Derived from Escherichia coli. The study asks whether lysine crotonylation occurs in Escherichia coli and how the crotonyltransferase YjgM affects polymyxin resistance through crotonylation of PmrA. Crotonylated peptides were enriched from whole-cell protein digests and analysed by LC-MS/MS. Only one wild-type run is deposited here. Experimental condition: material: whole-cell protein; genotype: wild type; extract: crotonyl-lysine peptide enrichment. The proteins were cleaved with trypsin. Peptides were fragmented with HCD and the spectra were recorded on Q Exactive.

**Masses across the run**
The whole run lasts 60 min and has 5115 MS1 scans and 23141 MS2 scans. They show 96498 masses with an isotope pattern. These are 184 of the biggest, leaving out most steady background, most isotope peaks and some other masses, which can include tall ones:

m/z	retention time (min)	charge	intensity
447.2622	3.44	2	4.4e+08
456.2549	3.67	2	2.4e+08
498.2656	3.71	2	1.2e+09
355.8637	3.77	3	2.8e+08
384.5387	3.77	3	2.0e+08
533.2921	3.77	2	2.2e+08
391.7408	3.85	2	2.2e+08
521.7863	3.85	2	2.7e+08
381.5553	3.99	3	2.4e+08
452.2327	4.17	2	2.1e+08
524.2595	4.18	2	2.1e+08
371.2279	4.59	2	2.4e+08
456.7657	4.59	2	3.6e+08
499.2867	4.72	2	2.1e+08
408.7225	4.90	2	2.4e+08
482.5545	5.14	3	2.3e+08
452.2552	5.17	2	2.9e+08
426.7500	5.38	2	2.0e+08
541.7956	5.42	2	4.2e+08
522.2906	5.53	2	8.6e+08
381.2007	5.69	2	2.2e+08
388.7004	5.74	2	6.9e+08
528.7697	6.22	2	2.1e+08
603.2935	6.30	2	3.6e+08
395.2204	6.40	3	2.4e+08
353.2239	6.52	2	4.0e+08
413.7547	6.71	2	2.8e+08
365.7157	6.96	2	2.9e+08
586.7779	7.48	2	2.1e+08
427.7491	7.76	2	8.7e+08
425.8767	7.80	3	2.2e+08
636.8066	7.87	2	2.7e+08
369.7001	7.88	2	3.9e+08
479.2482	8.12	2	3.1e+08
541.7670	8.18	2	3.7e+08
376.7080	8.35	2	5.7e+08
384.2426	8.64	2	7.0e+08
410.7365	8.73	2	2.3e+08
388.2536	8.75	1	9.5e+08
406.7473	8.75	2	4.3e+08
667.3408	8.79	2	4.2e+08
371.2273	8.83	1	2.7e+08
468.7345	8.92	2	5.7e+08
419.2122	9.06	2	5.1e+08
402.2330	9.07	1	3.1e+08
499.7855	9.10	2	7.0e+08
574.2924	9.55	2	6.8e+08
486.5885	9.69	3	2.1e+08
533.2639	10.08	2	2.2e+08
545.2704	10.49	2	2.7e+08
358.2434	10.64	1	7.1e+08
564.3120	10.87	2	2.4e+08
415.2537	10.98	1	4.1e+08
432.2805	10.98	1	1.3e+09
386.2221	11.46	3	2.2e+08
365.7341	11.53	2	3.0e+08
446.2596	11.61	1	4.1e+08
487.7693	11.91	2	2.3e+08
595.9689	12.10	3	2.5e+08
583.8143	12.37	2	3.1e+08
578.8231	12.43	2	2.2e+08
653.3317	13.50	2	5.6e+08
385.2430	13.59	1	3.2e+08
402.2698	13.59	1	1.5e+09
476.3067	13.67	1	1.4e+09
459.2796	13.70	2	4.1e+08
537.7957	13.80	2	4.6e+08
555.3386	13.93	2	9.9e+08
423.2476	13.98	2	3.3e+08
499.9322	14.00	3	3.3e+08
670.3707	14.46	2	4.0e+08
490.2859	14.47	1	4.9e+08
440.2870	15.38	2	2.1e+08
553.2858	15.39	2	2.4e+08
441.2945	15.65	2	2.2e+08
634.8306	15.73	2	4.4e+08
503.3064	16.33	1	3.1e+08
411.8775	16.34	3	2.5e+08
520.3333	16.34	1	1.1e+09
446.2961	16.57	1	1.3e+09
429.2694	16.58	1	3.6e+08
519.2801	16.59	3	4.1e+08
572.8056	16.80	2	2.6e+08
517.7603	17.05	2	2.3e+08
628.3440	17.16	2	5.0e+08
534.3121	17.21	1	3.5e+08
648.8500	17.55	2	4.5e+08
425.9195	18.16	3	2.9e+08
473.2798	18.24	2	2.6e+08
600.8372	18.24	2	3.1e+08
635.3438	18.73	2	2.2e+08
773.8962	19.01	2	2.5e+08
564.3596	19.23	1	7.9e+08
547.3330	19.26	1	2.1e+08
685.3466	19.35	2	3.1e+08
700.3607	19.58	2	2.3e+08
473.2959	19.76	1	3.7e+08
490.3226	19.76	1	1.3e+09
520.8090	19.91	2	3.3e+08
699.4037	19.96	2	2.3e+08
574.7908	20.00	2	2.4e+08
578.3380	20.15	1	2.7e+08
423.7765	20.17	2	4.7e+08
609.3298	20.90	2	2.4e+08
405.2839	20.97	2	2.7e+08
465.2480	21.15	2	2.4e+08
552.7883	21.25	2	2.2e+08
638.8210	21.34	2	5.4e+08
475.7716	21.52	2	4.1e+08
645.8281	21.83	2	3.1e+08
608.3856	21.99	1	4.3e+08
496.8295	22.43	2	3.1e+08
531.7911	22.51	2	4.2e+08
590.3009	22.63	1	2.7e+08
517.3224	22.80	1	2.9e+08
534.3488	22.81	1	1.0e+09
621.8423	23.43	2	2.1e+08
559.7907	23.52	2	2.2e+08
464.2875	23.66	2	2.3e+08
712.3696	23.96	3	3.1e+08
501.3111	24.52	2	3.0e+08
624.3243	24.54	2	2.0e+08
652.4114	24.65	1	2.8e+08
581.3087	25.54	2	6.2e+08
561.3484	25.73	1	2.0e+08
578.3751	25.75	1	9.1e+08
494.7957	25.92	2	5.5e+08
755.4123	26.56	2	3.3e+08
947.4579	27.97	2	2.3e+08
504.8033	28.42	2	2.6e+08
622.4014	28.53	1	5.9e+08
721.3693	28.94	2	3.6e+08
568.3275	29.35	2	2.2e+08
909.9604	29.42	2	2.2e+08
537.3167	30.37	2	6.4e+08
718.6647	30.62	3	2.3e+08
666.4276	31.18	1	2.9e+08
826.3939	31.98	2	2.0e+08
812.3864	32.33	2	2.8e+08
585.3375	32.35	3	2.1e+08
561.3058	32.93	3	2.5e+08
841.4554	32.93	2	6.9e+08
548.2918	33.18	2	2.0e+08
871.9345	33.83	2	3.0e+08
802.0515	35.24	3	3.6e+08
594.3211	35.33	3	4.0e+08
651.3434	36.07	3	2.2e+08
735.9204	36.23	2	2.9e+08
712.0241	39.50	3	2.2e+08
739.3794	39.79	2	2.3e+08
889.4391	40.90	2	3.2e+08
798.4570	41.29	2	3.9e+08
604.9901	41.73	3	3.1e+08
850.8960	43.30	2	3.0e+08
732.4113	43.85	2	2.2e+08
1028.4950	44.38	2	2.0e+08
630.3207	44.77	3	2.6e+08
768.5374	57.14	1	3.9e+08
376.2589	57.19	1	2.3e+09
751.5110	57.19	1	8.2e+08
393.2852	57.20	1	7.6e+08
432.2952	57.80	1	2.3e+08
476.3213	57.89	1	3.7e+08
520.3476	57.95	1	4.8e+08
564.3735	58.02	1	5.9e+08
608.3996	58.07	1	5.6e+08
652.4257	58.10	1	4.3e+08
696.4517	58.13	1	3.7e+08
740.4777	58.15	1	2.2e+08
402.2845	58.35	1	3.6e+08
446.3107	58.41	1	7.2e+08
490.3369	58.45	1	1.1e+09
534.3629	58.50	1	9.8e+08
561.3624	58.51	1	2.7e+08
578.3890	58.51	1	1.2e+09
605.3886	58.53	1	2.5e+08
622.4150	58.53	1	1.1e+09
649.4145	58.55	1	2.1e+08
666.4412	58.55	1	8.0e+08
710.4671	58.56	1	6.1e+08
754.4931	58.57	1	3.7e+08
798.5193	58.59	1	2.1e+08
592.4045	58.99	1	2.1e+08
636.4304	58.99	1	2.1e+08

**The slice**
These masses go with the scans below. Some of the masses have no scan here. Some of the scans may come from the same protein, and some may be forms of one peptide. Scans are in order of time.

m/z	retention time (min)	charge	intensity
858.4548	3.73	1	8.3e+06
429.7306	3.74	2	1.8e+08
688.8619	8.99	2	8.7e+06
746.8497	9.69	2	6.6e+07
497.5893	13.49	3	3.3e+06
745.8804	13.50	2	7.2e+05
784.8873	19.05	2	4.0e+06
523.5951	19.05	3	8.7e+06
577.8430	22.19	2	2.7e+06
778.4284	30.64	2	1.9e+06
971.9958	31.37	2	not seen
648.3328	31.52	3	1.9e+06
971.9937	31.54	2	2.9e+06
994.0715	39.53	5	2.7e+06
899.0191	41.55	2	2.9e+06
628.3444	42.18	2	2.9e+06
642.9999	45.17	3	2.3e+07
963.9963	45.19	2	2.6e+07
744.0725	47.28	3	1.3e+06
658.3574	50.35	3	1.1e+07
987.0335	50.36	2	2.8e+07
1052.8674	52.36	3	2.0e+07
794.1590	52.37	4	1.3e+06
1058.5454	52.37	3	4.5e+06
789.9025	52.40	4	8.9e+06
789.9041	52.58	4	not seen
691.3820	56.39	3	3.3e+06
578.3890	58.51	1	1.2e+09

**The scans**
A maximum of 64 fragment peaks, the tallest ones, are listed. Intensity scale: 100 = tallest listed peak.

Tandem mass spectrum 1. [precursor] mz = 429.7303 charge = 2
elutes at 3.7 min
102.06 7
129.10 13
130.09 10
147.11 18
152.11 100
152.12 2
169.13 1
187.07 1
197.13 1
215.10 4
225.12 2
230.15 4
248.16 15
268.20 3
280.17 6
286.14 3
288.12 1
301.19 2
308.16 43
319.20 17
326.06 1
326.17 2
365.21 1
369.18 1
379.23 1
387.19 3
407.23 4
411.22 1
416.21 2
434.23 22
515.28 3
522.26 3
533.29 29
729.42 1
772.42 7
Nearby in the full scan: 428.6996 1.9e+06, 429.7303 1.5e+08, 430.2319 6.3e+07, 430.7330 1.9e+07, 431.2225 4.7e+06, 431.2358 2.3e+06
Fragment matches:
y1: 147.11
y2: 248.16
y3: 319.20
y4: 434.23
y5: 533.29
y6: 729.42
y6(2+): 365.21
b2: 326.17
y1-H2O: 129.10
y1-NH3: 130.09
y2-H2O: 230.15
y3-H2O: 301.19
y4-H2O: 416.21
y5-H2O: 515.28
b2-H2O: 308.16
b3-H2O: 407.23
b4-H2O: 522.26
a1: 102.06
DA internal: 187.07
VD internal: 215.10
VDA internal: 286.14
DAT internal: 288.12
VDAT internal: 387.19
K[Crotonyl]VD internal: 411.22
Putative peptide: EK[Crotonyl]VDATK
Confidence: confident, 99%

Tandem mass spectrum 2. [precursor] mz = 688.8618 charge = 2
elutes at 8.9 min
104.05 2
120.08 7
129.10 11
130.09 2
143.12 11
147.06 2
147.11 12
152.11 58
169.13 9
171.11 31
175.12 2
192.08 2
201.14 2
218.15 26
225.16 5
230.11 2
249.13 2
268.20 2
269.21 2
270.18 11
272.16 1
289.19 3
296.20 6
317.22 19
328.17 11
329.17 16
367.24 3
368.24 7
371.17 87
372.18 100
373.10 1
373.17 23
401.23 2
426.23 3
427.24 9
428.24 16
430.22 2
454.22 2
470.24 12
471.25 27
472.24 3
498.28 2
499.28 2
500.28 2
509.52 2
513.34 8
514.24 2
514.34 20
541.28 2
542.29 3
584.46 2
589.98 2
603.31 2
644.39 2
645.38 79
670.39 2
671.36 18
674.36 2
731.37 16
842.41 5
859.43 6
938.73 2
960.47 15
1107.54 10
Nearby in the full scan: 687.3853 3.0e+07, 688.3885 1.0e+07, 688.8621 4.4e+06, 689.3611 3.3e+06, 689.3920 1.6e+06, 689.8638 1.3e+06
Fragment matches:
y1: 147.11
y2: 218.15
y3: 289.19
y6: 603.31
y8: 731.37
y9: 859.43
y9(2+): 430.22
y10: 960.47
y11: 1107.54
b2: 171.11
b3: 270.18
y1-H2O: 129.10
y1-NH3: 130.09
y3-NH3: 272.16
y5-NH3: 472.24
b5-H2O: 500.28
a2: 143.12
imm F: 120.08
Putative peptide: VAVFTQGANAEAAK
Confidence: confident, 99%

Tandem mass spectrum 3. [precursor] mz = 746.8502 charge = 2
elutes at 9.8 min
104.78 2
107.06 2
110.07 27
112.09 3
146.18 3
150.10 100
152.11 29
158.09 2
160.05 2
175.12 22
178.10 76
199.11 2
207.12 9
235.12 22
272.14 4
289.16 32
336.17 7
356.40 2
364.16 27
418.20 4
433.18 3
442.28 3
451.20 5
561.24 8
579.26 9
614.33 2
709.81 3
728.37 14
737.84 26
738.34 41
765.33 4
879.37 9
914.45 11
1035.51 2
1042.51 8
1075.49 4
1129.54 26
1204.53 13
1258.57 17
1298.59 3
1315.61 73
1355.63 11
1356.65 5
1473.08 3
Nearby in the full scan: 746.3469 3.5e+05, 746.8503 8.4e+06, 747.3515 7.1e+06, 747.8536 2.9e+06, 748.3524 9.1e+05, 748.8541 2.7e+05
Fragment matches: nothing assigned
Putative peptide: none found

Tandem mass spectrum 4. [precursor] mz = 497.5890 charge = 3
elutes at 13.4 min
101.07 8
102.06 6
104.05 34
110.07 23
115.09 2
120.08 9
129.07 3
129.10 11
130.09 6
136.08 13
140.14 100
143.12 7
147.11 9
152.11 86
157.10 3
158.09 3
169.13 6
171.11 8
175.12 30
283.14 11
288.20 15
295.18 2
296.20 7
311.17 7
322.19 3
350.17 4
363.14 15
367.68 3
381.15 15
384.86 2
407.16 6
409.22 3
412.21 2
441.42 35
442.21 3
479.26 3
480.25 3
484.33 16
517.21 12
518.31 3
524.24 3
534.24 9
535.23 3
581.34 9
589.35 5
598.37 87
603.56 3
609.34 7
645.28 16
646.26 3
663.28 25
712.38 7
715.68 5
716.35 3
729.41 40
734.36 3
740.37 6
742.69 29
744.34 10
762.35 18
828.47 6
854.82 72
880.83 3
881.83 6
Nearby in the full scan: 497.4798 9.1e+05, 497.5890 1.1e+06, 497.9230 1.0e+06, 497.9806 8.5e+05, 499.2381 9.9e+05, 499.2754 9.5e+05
Fragment matches:
y1: 175.12
y2: 288.20
y3: 484.33
y4: 598.37
y5: 729.41
y6: 828.47
b3: 381.15
b5: 535.23
b6: 663.28
b7: 762.35
y1-NH3: 158.09
y4-NH3: 581.34
y5-NH3: 712.38
b3-H2O: 363.14
b5-H2O: 517.21
b6-H2O: 645.28
b6-NH3: 646.26
b7-H2O: 744.34
a1: 102.06
a7: 734.36
PGQ internal: 283.14
NK[Crotonyl] internal: 311.17
MNK[Crotonyl] internal: 442.21
imm Q: 101.07
imm M: 104.05
imm H: 110.07
Putative peptide: ENHPGQVMNK[Crotonyl]LR
Confidence: confident, 99%

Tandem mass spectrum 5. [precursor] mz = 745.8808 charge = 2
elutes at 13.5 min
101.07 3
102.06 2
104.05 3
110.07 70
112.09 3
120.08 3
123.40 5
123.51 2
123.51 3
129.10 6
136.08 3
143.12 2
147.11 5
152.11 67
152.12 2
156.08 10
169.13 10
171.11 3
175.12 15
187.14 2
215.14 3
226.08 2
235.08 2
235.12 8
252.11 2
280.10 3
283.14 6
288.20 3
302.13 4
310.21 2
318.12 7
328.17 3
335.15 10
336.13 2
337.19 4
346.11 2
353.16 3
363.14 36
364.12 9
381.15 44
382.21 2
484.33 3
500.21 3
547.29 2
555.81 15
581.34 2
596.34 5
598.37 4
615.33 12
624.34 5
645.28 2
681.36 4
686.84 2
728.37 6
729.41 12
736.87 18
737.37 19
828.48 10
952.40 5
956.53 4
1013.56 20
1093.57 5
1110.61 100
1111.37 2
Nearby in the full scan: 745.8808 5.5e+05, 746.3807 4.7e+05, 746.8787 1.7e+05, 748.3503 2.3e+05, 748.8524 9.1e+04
Same neutral mass as scan 4, in a different charge state and at about the same time. Recurring here: that scan's b3, y1, y2, y3, y4, y5 and y6.
Fragment matches:
y1: 175.12
y2: 288.20
y3: 484.33
y4: 598.37
y5: 729.41
y6: 828.48
y7: 956.53
y8: 1013.56
y9: 1110.61
y9(2+): 555.81
y10(2+): 624.34
y11(2+): 681.36
b3: 381.15
y4-NH3: 581.34
y9-NH3: 1093.57
y9-NH3(2+): 547.29
b2-H2O: 226.08
b3-H2O: 363.14
b3-NH3: 364.12
b6-H2O: 645.28
a1: 102.06
a3: 353.16
prec-H2O(2+): 736.87
prec-NH3(2+): 737.37
HP internal: 235.12
NH internal: 252.11
PGQ internal: 283.14
K[Crotonyl]L internal: 310.21
imm Q: 101.07
imm M: 104.05
imm H: 110.07
imm R-NH3: 112.09
Putative peptide: ENHPGQVMNK[Crotonyl]LR
Confidence: confident, 99%

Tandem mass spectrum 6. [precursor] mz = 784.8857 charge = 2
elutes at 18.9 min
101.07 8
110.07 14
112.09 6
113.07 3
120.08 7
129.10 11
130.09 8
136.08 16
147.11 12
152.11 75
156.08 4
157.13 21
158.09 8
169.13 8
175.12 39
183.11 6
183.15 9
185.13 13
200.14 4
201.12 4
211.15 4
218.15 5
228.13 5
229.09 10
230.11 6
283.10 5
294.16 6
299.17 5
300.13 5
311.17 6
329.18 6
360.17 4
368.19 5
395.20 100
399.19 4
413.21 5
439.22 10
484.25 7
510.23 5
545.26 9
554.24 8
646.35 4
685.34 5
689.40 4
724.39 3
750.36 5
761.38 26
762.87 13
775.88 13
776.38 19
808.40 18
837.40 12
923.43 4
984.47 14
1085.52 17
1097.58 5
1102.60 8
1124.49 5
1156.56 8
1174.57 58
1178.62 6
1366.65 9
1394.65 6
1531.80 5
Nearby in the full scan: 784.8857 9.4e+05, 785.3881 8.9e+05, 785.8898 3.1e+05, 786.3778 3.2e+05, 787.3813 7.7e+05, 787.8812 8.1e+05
Fragment matches:
y1: 147.11
y3: 439.22
y4: 554.24
y5: 750.36
y6: 837.40
y7: 984.47
y8: 1085.52
y9: 1156.56
b2: 185.13
b3: 299.17
b4: 413.21
b5: 484.25
y1-H2O: 129.10
y1-NH3: 130.09
b4-H2O: 395.20
a2: 157.13
prec-H2O(2+): 775.88
prec-NH3(2+): 776.38
LN-CO internal: 200.14
LN internal: 228.13
NN internal: 229.09
NNA internal: 300.13
imm F: 120.08
imm Y: 136.08
Putative peptide: ALNNATFSK[Crotonyl]DYEK
Confidence: confident, 99%

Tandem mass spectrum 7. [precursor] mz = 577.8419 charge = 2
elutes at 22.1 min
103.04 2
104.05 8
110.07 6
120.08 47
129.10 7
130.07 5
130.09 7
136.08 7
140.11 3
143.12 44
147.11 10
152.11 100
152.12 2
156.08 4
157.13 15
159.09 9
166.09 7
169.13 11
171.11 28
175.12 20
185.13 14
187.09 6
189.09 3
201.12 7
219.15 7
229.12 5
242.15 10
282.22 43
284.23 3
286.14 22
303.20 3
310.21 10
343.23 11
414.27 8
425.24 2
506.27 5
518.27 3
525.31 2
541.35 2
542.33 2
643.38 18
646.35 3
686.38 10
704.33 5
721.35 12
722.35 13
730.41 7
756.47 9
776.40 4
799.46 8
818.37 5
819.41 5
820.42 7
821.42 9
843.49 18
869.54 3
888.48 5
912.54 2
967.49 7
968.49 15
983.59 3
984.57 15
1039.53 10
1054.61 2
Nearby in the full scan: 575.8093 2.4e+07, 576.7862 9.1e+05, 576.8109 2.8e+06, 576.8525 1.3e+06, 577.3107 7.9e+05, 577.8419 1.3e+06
Fragment matches:
y1: 147.11
y2: 343.23
y3: 414.27
y4: 542.33
y5: 643.38
y6: 756.47
y7: 869.54
y8: 984.57
b2: 171.11
b3: 286.14
y1-H2O: 129.10
y1-NH3: 130.09
y4-NH3: 525.31
a2: 143.12
Putative peptide: AVDLLTQAK[Crotonyl]K
Confidence: confident, 99%

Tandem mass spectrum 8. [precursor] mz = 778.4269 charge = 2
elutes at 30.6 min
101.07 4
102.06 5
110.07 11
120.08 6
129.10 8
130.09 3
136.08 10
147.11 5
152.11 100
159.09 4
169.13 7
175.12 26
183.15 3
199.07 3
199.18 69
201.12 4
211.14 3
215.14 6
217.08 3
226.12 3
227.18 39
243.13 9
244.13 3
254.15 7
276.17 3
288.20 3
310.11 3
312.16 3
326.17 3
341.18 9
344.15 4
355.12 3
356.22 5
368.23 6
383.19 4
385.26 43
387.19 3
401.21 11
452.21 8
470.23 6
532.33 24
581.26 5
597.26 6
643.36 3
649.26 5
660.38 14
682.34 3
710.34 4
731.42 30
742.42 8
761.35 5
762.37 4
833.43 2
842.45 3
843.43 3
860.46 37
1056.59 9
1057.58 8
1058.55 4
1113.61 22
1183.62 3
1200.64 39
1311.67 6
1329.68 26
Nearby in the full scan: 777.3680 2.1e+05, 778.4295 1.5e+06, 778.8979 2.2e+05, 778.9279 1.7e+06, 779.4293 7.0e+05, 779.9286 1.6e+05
Fragment matches:
y1: 175.12
y2: 288.20
y3: 385.26
y4: 532.33
y5: 660.38
y6: 731.42
y7: 860.46
y8: 1056.59
y9: 1113.61
y10: 1200.64
y11: 1329.68
b2: 227.18
b3: 356.22
y3-NH3: 368.23
y5-NH3: 643.36
y7-H2O: 842.45
y7-NH3: 843.43
y10-NH3: 1183.62
y11-H2O: 1311.67
a2: 199.18
PL-CO internal: 183.15
ES-H2O internal: 199.07
PL internal: 211.14
LE-CO internal: 215.14
ES internal: 217.08
LE internal: 243.13
GK[Crotonyl] internal: 254.15
K[Crotonyl]E internal: 326.17
SGK[Crotonyl] internal: 341.18
GK[Crotonyl]E internal: 383.19
LESG internal: 387.19
ESGK[Crotonyl] internal: 470.23
imm Q: 101.07
imm E: 102.06
imm F: 120.08
Putative peptide: LLESGK[Crotonyl]EAQFPLR
Confidence: confident, 99%

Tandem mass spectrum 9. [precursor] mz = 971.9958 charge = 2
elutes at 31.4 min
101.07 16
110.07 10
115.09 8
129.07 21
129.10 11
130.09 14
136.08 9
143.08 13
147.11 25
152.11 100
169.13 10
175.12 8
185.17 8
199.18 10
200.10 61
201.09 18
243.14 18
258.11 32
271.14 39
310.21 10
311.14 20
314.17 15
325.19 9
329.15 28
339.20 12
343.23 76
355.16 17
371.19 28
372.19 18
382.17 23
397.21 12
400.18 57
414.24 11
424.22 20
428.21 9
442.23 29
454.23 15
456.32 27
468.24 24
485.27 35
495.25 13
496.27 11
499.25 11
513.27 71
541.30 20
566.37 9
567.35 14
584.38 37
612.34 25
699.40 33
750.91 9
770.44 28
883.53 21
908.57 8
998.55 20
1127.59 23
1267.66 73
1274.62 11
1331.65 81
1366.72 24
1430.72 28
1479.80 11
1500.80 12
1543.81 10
Fragment matches:
y1: 147.11
y2: 343.23
y3: 456.32
y4: 584.38
y5: 699.40
y6: 770.44
y7: 883.53
y8: 998.55
y9: 1127.59
y10: 1274.62
y11: 1331.65
y12: 1430.72
y13: 1543.81
b2: 143.08
b3: 200.10
b4: 271.14
b5: 400.18
b6: 513.27
b7: 612.34
y1-H2O: 129.10
y1-NH3: 130.09
y4-H2O: 566.37
y4-NH3: 567.35
y11-CH4SO: 1267.66
y12-CH4SO: 1366.72
y13-CH4SO: 1479.80
b5-H2O: 382.17
b6-H2O: 495.25
a2: 115.09
a4: 243.14
a5: 372.19
a6: 485.27
AG internal: 129.07
AE internal: 201.09
GAE internal: 258.11
IK[Crotonyl] internal: 310.21
AEL internal: 314.17
AGAE internal: 329.15
GAEL internal: 371.19
LADQ internal: 428.21
imm Q: 101.07
Putative peptide: AAGAELVGM[Oxidation]EDLADQIK[Crotonyl]K
Confidence: confident, 99%

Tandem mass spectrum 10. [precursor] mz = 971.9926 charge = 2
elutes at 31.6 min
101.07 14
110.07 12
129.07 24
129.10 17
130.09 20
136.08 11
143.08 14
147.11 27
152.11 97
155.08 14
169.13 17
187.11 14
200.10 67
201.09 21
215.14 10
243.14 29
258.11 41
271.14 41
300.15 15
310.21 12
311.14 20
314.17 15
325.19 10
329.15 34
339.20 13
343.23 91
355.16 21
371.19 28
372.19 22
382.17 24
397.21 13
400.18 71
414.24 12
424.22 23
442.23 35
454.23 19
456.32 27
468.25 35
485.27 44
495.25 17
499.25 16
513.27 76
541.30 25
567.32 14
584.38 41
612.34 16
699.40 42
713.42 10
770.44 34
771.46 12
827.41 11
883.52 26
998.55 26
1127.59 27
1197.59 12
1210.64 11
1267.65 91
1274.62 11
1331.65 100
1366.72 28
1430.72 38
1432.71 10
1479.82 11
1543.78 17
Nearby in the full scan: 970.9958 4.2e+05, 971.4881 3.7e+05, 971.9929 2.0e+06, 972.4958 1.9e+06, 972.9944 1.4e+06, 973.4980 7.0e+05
The same precursor as scan 9 and at about the same time. The peaks in common include scan 9's y5, y6, y7, y8, y9, y10, y11 and y12.
Fragment matches:
y1: 147.11
y2: 343.23
y3: 456.32
y4: 584.38
y5: 699.40
y6: 770.44
y7: 883.52
y8: 998.55
y9: 1127.59
y10: 1274.62
y11: 1331.65
y12: 1430.72
b2: 143.08
b3: 200.10
b4: 271.14
b5: 400.18
b6: 513.27
b7: 612.34
y1-H2O: 129.10
y1-NH3: 130.09
y10-CH4SO: 1210.64
y11-CH4SO: 1267.65
y12-CH4SO: 1366.72
b5-H2O: 382.17
b6-H2O: 495.25
a4: 243.14
a5: 372.19
a6: 485.27
AG internal: 129.07
AE internal: 201.09
GAE internal: 258.11
DLA internal: 300.15
IK[Crotonyl] internal: 310.21
AEL internal: 314.17
AGAE internal: 329.15
GAEL internal: 371.19
imm Q: 101.07
Putative peptide: AAGAELVGM[Oxidation]EDLADQIK[Crotonyl]K
Confidence: confident, 99%

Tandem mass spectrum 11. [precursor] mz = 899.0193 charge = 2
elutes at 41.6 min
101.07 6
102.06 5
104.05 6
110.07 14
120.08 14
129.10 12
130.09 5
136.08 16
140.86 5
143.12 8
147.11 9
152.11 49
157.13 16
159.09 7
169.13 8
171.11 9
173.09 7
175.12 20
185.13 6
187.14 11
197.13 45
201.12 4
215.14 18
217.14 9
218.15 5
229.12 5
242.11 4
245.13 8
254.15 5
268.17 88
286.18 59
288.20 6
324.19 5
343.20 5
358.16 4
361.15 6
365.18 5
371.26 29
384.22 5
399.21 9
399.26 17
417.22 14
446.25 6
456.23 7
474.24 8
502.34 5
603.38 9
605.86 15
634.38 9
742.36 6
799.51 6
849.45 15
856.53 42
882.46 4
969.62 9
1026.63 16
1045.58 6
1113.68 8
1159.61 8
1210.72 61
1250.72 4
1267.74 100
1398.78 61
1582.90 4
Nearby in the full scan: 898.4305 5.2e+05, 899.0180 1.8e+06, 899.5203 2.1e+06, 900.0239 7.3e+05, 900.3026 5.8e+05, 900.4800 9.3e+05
Fragment matches:
y1: 175.12
y2: 288.20
y4: 502.34
y5: 603.38
y7: 856.53
y8: 969.62
y9: 1026.63
y11: 1210.72
y11(2+): 605.86
y12: 1267.74
y12(2+): 634.38
y13: 1398.78
y15: 1582.90
b2: 215.14
b3: 286.18
b4: 399.26
y12-NH3: 1250.72
b2-H2O: 197.13
b3-H2O: 268.17
a2: 187.14
a4: 371.26
GI-CO internal: 143.12
AI-CO internal: 157.13
GI internal: 171.11
TA internal: 173.09
AI internal: 185.13
IM-CO internal: 217.14
GPS internal: 242.11
IM internal: 245.13
GK[Crotonyl] internal: 254.15
IMGP internal: 399.21
TAIM internal: 417.22
imm M: 104.05
Putative peptide: ITAIMGPSGIGK[Crotonyl]TTLLR
Confidence: confident, 99%

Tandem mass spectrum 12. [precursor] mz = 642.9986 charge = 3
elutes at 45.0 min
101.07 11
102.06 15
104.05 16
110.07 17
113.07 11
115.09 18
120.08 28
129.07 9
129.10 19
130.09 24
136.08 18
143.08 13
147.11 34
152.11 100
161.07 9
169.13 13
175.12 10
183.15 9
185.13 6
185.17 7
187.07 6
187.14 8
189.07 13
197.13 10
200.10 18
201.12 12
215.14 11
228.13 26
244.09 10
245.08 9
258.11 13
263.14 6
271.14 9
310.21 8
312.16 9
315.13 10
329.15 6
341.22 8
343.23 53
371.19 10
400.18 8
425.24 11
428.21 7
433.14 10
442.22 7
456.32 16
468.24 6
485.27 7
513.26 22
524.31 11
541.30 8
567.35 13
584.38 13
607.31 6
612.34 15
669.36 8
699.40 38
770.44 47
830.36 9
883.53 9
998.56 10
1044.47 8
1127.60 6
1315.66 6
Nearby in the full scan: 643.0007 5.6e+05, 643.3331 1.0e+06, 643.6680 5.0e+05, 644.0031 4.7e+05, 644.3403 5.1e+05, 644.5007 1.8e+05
Relative to scan 10, the neutral mass is about 16.00 Da lighter. Shared peaks include that scan's y2, y3, y4, y5, y6, y7, y8 and y9. Moved by the same mass: that scan's y11 to 1315.66.
Fragment matches:
y1: 147.11
y2: 343.23
y3: 456.32
y4: 584.38
y5: 699.40
y6: 770.44
y7: 883.53
y8: 998.56
y9: 1127.60
y11: 1315.66
b2: 143.08
b3: 200.10
b4: 271.14
b5: 400.18
b6: 513.26
b7: 612.34
b8: 669.36
b11: 1044.47
y1-H2O: 129.10
y1-NH3: 130.09
y4-NH3: 567.35
a2: 115.09
a6: 485.27
AG internal: 129.07
GM-CO internal: 161.07
LA internal: 185.13
AD internal: 187.07
GM internal: 189.07
DQ internal: 244.09
ED internal: 245.08
GAE internal: 258.11
IK[Crotonyl] internal: 310.21
ADQ internal: 315.13
AGAE internal: 329.15
GAEL internal: 371.19
LADQ internal: 428.21
GMED internal: 433.14
imm Q: 101.07
imm E: 102.06
imm M: 104.05
Putative peptide: AAGAELVGMEDLADQIK[Crotonyl]K
Confidence: confident, 99%

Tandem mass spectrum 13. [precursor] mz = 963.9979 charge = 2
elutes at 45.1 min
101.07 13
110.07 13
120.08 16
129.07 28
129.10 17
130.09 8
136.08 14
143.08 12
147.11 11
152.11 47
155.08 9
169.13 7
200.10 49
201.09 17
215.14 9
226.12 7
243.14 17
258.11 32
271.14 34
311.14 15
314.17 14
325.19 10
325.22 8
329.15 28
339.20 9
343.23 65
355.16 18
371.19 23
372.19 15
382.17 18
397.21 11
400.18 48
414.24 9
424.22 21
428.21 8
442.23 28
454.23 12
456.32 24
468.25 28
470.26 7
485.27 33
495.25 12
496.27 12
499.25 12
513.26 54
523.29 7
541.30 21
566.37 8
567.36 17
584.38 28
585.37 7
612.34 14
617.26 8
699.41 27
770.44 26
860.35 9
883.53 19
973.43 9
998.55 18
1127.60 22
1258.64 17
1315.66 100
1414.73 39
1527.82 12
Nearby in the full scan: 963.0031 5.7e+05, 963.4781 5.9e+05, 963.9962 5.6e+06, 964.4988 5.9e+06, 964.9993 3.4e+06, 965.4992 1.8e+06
Same neutral mass as scan 12, at another charge and at about the same time. Shared peaks include that scan's y3, y4, y5, y6, y7, y8, y9 and y11.
Fragment matches:
y1: 147.11
y2: 343.23
y3: 456.32
y4: 584.38
y5: 699.41
y6: 770.44
y7: 883.53
y8: 998.55
y9: 1127.60
y10: 1258.64
y11: 1315.66
y12: 1414.73
y13: 1527.82
b2: 143.08
b3: 200.10
b4: 271.14
b5: 400.18
b6: 513.26
b7: 612.34
y1-H2O: 129.10
y1-NH3: 130.09
y2-H2O: 325.22
y4-H2O: 566.37
b5-H2O: 382.17
b6-H2O: 495.25
a4: 243.14
a5: 372.19
a6: 485.27
AG internal: 129.07
AE internal: 201.09
GAE internal: 258.11
AEL internal: 314.17
AGAE internal: 329.15
GAEL internal: 371.19
LADQ internal: 428.21
imm Q: 101.07
Putative peptide: AAGAELVGMEDLADQIK[Crotonyl]K
Confidence: confident, 99%

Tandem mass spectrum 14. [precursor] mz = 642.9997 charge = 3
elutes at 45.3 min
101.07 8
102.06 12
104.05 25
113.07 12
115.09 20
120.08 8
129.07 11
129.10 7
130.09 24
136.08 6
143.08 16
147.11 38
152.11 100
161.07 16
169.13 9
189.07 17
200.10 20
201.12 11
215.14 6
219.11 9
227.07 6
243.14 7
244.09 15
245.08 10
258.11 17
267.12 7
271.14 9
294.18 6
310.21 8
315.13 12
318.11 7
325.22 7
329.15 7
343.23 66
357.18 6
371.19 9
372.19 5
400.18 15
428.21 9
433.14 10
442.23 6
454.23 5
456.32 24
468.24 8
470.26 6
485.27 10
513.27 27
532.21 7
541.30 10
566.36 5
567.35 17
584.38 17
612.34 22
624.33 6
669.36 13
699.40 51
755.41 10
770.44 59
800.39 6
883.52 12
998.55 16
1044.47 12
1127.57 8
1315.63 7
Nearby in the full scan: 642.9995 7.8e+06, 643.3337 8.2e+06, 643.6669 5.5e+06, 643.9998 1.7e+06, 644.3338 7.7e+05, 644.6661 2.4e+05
Same precursor as scan 12 and at about the same time. Shared peaks include that scan's y1, y2, y3, y4, y5, y6, y7 and y8.
Fragment matches:
y1: 147.11
y2: 343.23
y3: 456.32
y4: 584.38
y5: 699.40
y6: 770.44
y7: 883.52
y8: 998.55
b2: 143.08
b3: 200.10
b4: 271.14
b5: 400.18
b6: 513.27
b7: 612.34
b8: 669.36
b9: 800.39
b11: 1044.47
y1-H2O: 129.10
y1-NH3: 130.09
y2-H2O: 325.22
y4-H2O: 566.36
y4-NH3: 567.35
y13-H2O(2+): 755.41
a2: 115.09
a4: 243.14
a5: 372.19
a6: 485.27
AG internal: 129.07
GM-CO internal: 161.07
GM internal: 189.07
ED-H2O internal: 227.07
DQ internal: 244.09
ED internal: 245.08
GAE internal: 258.11
IK[Crotonyl] internal: 310.21
ADQ internal: 315.13
GME internal: 318.11
AGAE internal: 329.15
DQI internal: 357.18
GAEL internal: 371.19
LADQ internal: 428.21
GMED internal: 433.14
imm Q: 101.07
imm E: 102.06
imm M: 104.05
Putative peptide: AAGAELVGMEDLADQIK[Crotonyl]K
Confidence: confident, 99%

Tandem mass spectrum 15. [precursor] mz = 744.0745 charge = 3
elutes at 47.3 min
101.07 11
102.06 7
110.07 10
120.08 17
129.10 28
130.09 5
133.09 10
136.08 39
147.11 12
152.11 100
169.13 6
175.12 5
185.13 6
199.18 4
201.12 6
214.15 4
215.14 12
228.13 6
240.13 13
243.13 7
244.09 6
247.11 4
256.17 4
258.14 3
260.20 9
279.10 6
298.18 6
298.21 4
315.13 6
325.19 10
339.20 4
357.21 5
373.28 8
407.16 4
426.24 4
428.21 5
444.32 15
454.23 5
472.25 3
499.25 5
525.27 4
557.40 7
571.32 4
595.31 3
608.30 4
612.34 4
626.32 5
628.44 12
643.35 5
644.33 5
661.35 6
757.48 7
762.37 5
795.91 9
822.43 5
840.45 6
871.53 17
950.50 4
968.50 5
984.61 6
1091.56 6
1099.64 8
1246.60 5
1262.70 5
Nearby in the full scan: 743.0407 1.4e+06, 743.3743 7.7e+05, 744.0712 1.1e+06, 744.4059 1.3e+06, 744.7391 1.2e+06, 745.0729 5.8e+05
Fragment matches:
y1: 147.11
y2: 260.20
y3: 373.28
y4: 444.32
y5: 557.40
y6: 628.44
y7: 757.48
y8: 871.53
y9: 984.61
y10: 1099.64
y11: 1262.70
b2: 258.14
b3: 357.21
b7: 840.45
b8: 968.50
b10: 1246.60
y1-H2O: 129.10
y1-NH3: 130.09
b2-H2O: 240.13
b3-H2O: 339.20
b4-H2O: 454.23
b5-H2O: 525.27
b6-H2O: 626.32
b7-H2O: 822.43
b8-H2O: 950.50
a1: 102.06
AI internal: 185.13
IN internal: 228.13
NE internal: 244.09
AIA internal: 256.17
YD internal: 279.10
TK[Crotonyl] internal: 298.18
IAL internal: 298.21
NEA internal: 315.13
K[Crotonyl]Q internal: 325.19
QYD internal: 407.16
INEA internal: 428.21
imm Q: 101.07
imm Y: 136.08
Putative peptide: EKVDATK[Crotonyl]QYDINEAIALLK
Confidence: probable, 90%

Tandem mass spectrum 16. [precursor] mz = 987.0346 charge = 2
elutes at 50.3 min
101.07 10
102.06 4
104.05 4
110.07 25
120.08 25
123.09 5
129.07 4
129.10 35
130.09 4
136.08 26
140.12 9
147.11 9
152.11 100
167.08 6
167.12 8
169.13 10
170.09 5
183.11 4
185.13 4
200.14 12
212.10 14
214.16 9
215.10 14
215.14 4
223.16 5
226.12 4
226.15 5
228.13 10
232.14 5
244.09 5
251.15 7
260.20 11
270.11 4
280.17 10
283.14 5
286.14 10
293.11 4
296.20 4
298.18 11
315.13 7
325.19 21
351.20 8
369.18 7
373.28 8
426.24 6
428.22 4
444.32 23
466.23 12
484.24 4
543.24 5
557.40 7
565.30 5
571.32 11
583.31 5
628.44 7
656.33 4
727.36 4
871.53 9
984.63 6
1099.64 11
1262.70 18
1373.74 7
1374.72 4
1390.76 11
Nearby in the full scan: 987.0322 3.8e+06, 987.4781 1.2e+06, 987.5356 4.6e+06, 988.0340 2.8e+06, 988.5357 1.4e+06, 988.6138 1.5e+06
Compared with scan 15, the neutral mass is about 257.15 Da lighter. The peaks in common include scan 15's y2, y3, y4, y5, y6, y8, y10 and y11. Moved by the same mass: that scan's b7 to 583.31 (b5 here).
Fragment matches:
y1: 147.11
y2: 260.20
y3: 373.28
y4: 444.32
y5: 557.40
y6: 628.44
y8: 871.53
y10: 1099.64
y11: 1262.70
y12: 1390.76
b2: 215.10
b3: 286.14
b5: 583.31
y1-H2O: 129.10
y1-NH3: 130.09
y12-NH3: 1373.74
b4-H2O: 369.18
b5-H2O: 565.30
NEA internal: 315.13
TK[Crotonyl]Q internal: 426.24
INEA internal: 428.22
DATK[Crotonyl] internal: 484.24
imm Q: 101.07
imm E: 102.06
imm Y: 136.08
Putative peptide: VDATK[Crotonyl]QYDINEAIALLK
Confidence: confident, 99%

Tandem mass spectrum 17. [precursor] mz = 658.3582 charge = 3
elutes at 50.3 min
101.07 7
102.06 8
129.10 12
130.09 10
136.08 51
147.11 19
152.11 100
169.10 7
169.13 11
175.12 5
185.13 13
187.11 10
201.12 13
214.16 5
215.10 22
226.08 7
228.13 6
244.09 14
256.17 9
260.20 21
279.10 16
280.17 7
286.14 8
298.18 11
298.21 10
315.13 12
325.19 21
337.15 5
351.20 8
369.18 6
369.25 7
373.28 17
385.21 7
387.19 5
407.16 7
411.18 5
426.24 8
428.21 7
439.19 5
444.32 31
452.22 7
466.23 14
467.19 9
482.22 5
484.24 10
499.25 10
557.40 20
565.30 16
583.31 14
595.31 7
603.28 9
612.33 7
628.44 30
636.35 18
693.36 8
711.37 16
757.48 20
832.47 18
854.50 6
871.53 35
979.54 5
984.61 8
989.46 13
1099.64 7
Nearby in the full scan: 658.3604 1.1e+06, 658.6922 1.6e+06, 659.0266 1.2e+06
Same neutral mass as scan 16, in a different charge state and at about the same time. Recurring here: that scan's y1, y2, y3, y4, y5, y6, y8 and y10.
Fragment matches:
y1: 147.11
y2: 260.20
y3: 373.28
y4: 444.32
y5: 557.40
y6: 628.44
y7: 757.48
y8: 871.53
y9: 984.61
y10: 1099.64
b2: 215.10
b3: 286.14
b4: 387.19
b5: 583.31
b6: 711.37
b8: 989.46
y1-H2O: 129.10
y1-NH3: 130.09
y8-NH3: 854.50
b4-H2O: 369.18
b5-H2O: 565.30
b6-H2O: 693.36
a2: 187.11
AI internal: 185.13
NE-H2O internal: 226.08
IN internal: 228.13
NE internal: 244.09
AIA internal: 256.17
YD internal: 279.10
TK[Crotonyl]-H2O internal: 280.17
TK[Crotonyl] internal: 298.18
IAL internal: 298.21
NEA internal: 315.13
K[Crotonyl]Q internal: 325.19
AIAL internal: 369.25
EAIA internal: 385.21
QYD internal: 407.16
TK[Crotonyl]Q internal: 426.24
INEA internal: 428.21
K[Crotonyl]QYD internal: 603.28
imm Q: 101.07
imm E: 102.06
imm Y: 136.08
Putative peptide: VDATK[Crotonyl]QYDINEAIALLK
Confidence: confident, 99%

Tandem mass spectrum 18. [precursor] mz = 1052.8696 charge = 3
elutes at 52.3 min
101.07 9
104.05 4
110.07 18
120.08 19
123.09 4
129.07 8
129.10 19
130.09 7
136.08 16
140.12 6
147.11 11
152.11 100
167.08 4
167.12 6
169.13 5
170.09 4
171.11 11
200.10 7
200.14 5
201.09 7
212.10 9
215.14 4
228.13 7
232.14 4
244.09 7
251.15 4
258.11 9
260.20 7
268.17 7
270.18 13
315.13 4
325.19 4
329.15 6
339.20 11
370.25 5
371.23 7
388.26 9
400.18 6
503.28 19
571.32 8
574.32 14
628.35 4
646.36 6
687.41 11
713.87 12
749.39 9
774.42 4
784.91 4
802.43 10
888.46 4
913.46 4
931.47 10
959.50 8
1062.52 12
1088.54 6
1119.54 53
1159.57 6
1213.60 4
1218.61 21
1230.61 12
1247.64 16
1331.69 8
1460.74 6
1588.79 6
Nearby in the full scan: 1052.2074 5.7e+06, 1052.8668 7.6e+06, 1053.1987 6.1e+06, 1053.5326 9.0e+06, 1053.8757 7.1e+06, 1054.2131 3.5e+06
Compared with scan 2, the neutral mass is about 1779.88 Da heavier. Shared peaks include scan 2's b2, b3 and y1.
Fragment matches:
y1: 147.11
y2: 260.20
y3: 388.26
y4: 503.28
y5: 574.32
y6: 687.41
y7: 802.43
y8: 931.47
y9: 1062.52
y10: 1119.54
y11: 1218.61
y12: 1331.69
y13: 1460.74
y15: 1588.79
b2: 171.11
b3: 270.18
b6: 646.36
b8: 774.42
b9: 888.46
b10: 959.50
b11: 1088.54
b12: 1159.57
b13: 1230.61
b14(2+): 713.87
b15(2+): 749.39
b16(2+): 784.91
b19(2+): 913.46
y1-H2O: 129.10
y1-NH3: 130.09
y3-H2O: 370.25
y3-NH3: 371.23
b6-H2O: 628.35
b13-NH3: 1213.60
GA internal: 129.07
AAG internal: 200.10
AE internal: 201.09
DQ internal: 244.09
GAE internal: 258.11
AK[Crotonyl] internal: 268.17
NAE internal: 315.13
AGAE internal: 329.15
AAK[Crotonyl] internal: 339.20
imm Q: 101.07
imm M: 104.05
imm F: 120.08
Putative peptide: VAVFTQGANAEAAK[Crotonyl]AAGAELVGMEDLADQIK
Confidence: confident, 99%

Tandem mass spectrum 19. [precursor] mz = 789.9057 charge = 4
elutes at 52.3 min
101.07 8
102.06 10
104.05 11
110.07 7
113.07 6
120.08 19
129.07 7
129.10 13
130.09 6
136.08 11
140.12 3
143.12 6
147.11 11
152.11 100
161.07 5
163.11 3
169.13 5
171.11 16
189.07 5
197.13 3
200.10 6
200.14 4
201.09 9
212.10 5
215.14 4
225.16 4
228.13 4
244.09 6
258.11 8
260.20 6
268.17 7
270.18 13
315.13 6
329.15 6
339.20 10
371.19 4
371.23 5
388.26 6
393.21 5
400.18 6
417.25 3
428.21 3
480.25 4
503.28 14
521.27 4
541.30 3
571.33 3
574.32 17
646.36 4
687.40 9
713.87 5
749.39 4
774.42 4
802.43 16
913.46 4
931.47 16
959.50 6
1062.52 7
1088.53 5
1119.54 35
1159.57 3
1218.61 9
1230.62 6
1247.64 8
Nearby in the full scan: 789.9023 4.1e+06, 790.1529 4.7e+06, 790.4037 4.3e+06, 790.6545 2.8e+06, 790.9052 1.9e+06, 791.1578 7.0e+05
The same neutral mass as scan 18, at another charge and at about the same time. The peaks in common include that scan's y4, y5, y6, y7, y8, y9, y10 and y11.
Fragment matches:
y1: 147.11
y2: 260.20
y3: 388.26
y4: 503.28
y5: 574.32
y6: 687.40
y7: 802.43
y8: 931.47
y9: 1062.52
y10: 1119.54
y11: 1218.61
b2: 171.11
b3: 270.18
b4: 417.25
b6: 646.36
b8: 774.42
b10: 959.50
b11: 1088.53
b12: 1159.57
b13: 1230.62
b14(2+): 713.87
b15(2+): 749.39
b19(2+): 913.46
y1-H2O: 129.10
y1-NH3: 130.09
y3-NH3: 371.23
a2: 143.12
GA internal: 129.07
GM-CO internal: 161.07
GM internal: 189.07
AAG internal: 200.10
AE internal: 201.09
DQ internal: 244.09
GAE internal: 258.11
AK[Crotonyl] internal: 268.17
NAE internal: 315.13
AGAE internal: 329.15
AAK[Crotonyl] internal: 339.20
GAEL internal: 371.19
LADQ internal: 428.21
imm Q: 101.07
imm E: 102.06
imm M: 104.05
imm F: 120.08
Putative peptide: VAVFTQGANAEAAK[Crotonyl]AAGAELVGMEDLADQIK
Confidence: confident, 99%

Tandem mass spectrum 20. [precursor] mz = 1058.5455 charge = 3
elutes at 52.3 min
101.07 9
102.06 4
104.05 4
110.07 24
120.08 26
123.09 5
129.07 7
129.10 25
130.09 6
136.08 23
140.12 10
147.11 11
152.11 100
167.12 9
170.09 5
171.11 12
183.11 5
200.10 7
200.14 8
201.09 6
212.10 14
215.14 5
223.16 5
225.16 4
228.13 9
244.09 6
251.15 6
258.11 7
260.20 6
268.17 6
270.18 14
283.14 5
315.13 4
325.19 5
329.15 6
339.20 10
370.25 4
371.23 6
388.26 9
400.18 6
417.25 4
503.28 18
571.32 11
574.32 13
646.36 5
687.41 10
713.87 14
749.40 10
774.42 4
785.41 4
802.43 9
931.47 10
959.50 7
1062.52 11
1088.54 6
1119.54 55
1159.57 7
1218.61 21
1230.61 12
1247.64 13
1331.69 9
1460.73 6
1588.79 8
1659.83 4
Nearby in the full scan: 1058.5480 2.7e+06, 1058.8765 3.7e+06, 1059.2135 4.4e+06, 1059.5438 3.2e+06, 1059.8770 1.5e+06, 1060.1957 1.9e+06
Fragment matches:
y1: 147.11
y2: 260.20
y3: 388.26
y4: 503.28
y5: 574.32
y6: 687.41
y7: 802.43
y8: 931.47
b2: 171.11
b3: 270.18
b4: 417.25
b6: 646.36
b8: 774.42
b10: 959.50
b11: 1088.54
b12: 1159.57
b13: 1230.61
b14(2+): 713.87
b15(2+): 749.40
y1-H2O: 129.10
y1-NH3: 130.09
y3-H2O: 370.25
y3-NH3: 371.23
y7-NH3: 785.41
AAG internal: 200.10
GAE internal: 258.11
NAE internal: 315.13
AGAE internal: 329.15
AAK[Crotonyl] internal: 339.20
imm Q: 101.07
imm E: 102.06
imm M: 104.05
imm F: 120.08
Putative peptide: VAVFTQGANAEAAK[Crotonyl]AAGAELVGM[Oxidation]EDLADQIK via the M+1 peak
Confidence: probable, 90%

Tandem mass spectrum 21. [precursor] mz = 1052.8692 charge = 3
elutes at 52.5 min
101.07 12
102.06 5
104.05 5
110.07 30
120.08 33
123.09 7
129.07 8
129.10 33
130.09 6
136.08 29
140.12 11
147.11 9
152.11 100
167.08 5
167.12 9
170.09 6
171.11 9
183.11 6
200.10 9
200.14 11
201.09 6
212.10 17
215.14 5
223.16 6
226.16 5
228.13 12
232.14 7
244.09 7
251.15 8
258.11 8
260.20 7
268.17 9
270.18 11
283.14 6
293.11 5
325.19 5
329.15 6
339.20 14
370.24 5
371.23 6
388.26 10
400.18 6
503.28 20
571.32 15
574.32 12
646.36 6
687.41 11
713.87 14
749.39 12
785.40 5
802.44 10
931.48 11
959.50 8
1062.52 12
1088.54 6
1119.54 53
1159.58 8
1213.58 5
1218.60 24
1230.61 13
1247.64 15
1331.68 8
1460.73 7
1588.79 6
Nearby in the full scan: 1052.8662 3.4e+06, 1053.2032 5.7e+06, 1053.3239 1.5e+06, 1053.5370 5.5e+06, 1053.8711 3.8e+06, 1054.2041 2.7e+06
The same precursor as scan 18 and at about the same time. Shared peaks include scan 18's y7, y8, y9, y10, y11, y12, y13 and y15.
Fragment matches:
y1: 147.11
y2: 260.20
y3: 388.26
y4: 503.28
y5: 574.32
y6: 687.41
y7: 802.44
y8: 931.48
y9: 1062.52
y10: 1119.54
y11: 1218.60
y12: 1331.68
y13: 1460.73
y15: 1588.79
b2: 171.11
b3: 270.18
b6: 646.36
b10: 959.50
b11: 1088.54
b12: 1159.58
b13: 1230.61
b14(2+): 713.87
b15(2+): 749.39
y1-H2O: 129.10
y1-NH3: 130.09
y3-H2O: 370.24
y3-NH3: 371.23
y7-NH3: 785.40
b13-NH3: 1213.58
GA internal: 129.07
AAG internal: 200.10
AE internal: 201.09
DQ internal: 244.09
GAE internal: 258.11
AK[Crotonyl] internal: 268.17
AGAE internal: 329.15
AAK[Crotonyl] internal: 339.20
imm Q: 101.07
imm E: 102.06
imm M: 104.05
imm F: 120.08
Putative peptide: VAVFTQGANAEAAK[Crotonyl]AAGAELVGMEDLADQIK
Confidence: confident, 99%

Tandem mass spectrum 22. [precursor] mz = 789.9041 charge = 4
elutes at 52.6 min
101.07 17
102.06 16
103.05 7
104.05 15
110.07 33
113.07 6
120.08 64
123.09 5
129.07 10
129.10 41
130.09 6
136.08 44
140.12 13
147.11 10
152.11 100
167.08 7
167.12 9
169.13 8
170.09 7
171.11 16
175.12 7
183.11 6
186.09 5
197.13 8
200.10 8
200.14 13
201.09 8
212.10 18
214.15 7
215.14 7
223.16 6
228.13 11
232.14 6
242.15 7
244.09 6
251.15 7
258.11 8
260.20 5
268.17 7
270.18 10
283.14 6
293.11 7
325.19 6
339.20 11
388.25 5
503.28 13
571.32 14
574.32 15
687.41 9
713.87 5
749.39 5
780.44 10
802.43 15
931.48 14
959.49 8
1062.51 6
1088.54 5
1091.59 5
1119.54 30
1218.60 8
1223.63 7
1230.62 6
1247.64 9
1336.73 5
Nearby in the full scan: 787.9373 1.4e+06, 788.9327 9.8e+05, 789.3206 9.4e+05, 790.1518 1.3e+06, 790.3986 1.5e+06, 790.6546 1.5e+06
Same neutral mass as scan 18, at another charge and at about the same time. Shared peaks include scan 18's y4, y5, y6, y7, y8, y9, y10 and y11.
Fragment matches:
y1: 147.11
y2: 260.20
y3: 388.25
y4: 503.28
y5: 574.32
y6: 687.41
y7: 802.43
y8: 931.48
y9: 1062.51
y10: 1119.54
y11: 1218.60
b2: 171.11
b3: 270.18
b10: 959.49
b11: 1088.54
b13: 1230.62
b14(2+): 713.87
b15(2+): 749.39
y1-H2O: 129.10
y1-NH3: 130.09
AAG internal: 200.10
GAE internal: 258.11
AAK[Crotonyl] internal: 339.20
imm Q: 101.07
imm E: 102.06
imm M: 104.05
imm F: 120.08
Putative peptide: VAVFTQGANAEAAK[Crotonyl]AAGAELVGMEDLADQIK
Confidence: confident, 99%

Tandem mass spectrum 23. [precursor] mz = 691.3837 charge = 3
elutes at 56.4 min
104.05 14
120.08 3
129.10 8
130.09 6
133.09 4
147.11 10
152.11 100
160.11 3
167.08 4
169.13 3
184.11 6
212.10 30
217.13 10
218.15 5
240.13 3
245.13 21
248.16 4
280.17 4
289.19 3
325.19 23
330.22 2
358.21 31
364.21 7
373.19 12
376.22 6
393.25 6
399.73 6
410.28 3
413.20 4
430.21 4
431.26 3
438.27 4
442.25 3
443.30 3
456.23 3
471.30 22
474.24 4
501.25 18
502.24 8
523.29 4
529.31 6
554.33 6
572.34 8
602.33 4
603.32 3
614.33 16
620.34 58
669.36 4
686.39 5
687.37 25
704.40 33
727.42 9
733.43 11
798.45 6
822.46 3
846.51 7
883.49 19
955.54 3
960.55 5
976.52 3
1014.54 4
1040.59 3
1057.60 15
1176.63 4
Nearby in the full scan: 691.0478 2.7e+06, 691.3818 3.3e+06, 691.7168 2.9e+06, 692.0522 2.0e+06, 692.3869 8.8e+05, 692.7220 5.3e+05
Fragment matches: nothing assigned
Putative peptide: unidentified

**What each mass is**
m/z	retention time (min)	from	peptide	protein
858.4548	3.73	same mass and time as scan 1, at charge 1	EK[Crotonyl]VDATK	rplA
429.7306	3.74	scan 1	EK[Crotonyl]VDATK	rplA
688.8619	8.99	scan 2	VAVFTQGANAEAAK	rplA
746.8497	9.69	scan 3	unknown	-
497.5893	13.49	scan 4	ENHPGQVMNK[Crotonyl]LR	trmJ
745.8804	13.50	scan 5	ENHPGQVMNK[Crotonyl]LR	trmJ
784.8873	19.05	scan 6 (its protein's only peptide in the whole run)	ALNNATFSK[Crotonyl]DYEK	yfhM (rests on one peptide)
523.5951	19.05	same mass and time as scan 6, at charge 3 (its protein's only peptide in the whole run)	ALNNATFSK[Crotonyl]DYEK	yfhM (rests on one peptide)
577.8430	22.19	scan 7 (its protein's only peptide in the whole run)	AVDLLTQAK[Crotonyl]K	hexR (rests on one peptide)
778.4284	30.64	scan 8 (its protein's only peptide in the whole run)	LLESGK[Crotonyl]EAQFPLR	mltG (rests on one peptide)
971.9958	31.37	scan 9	AAGAELVGM[Oxidation]EDLADQIK[Crotonyl]K	rplA
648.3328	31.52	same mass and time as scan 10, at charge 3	AAGAELVGM[Oxidation]EDLADQIK[Crotonyl]K	rplA
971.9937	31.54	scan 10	AAGAELVGM[Oxidation]EDLADQIK[Crotonyl]K	rplA
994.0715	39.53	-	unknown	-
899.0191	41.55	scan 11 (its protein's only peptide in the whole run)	ITAIMGPSGIGK[Crotonyl]TTLLR	mlaF (rests on one peptide)
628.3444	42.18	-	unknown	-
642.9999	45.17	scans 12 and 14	AAGAELVGMEDLADQIK[Crotonyl]K	rplA
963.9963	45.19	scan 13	AAGAELVGMEDLADQIK[Crotonyl]K	rplA
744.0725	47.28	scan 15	EKVDATK[Crotonyl]QYDINEAIALLK	rplA
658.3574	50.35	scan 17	VDATK[Crotonyl]QYDINEAIALLK	rplA
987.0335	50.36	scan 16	VDATK[Crotonyl]QYDINEAIALLK	rplA
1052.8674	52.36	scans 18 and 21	VAVFTQGANAEAAK[Crotonyl]AAGAELVGMEDLADQIK	rplA
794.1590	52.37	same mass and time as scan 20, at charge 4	VAVFTQGANAEAAK[Crotonyl]AAGAELVGM[Oxidation]EDLADQIK via the M+1 peak	rplA
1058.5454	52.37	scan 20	VAVFTQGANAEAAK[Crotonyl]AAGAELVGM[Oxidation]EDLADQIK via the M+1 peak	rplA
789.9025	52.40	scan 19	VAVFTQGANAEAAK[Crotonyl]AAGAELVGMEDLADQIK	rplA
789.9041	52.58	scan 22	VAVFTQGANAEAAK[Crotonyl]AAGAELVGMEDLADQIK	rplA
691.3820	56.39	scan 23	unknown	-
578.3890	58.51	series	likely an ethoxylated polymer, in a series 44.026 Da apart in neutral mass	-

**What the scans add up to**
- Scans 1, 2, 9, 10, 12, 13, 14, 15, 16, 17, 18, 19, 20, 21 and 22: 6 peptides of Large ribosomal subunit protein uL1 (rplA, P0A7L2). These scans cover residues 13-31 and 75-106 of its 234 residues.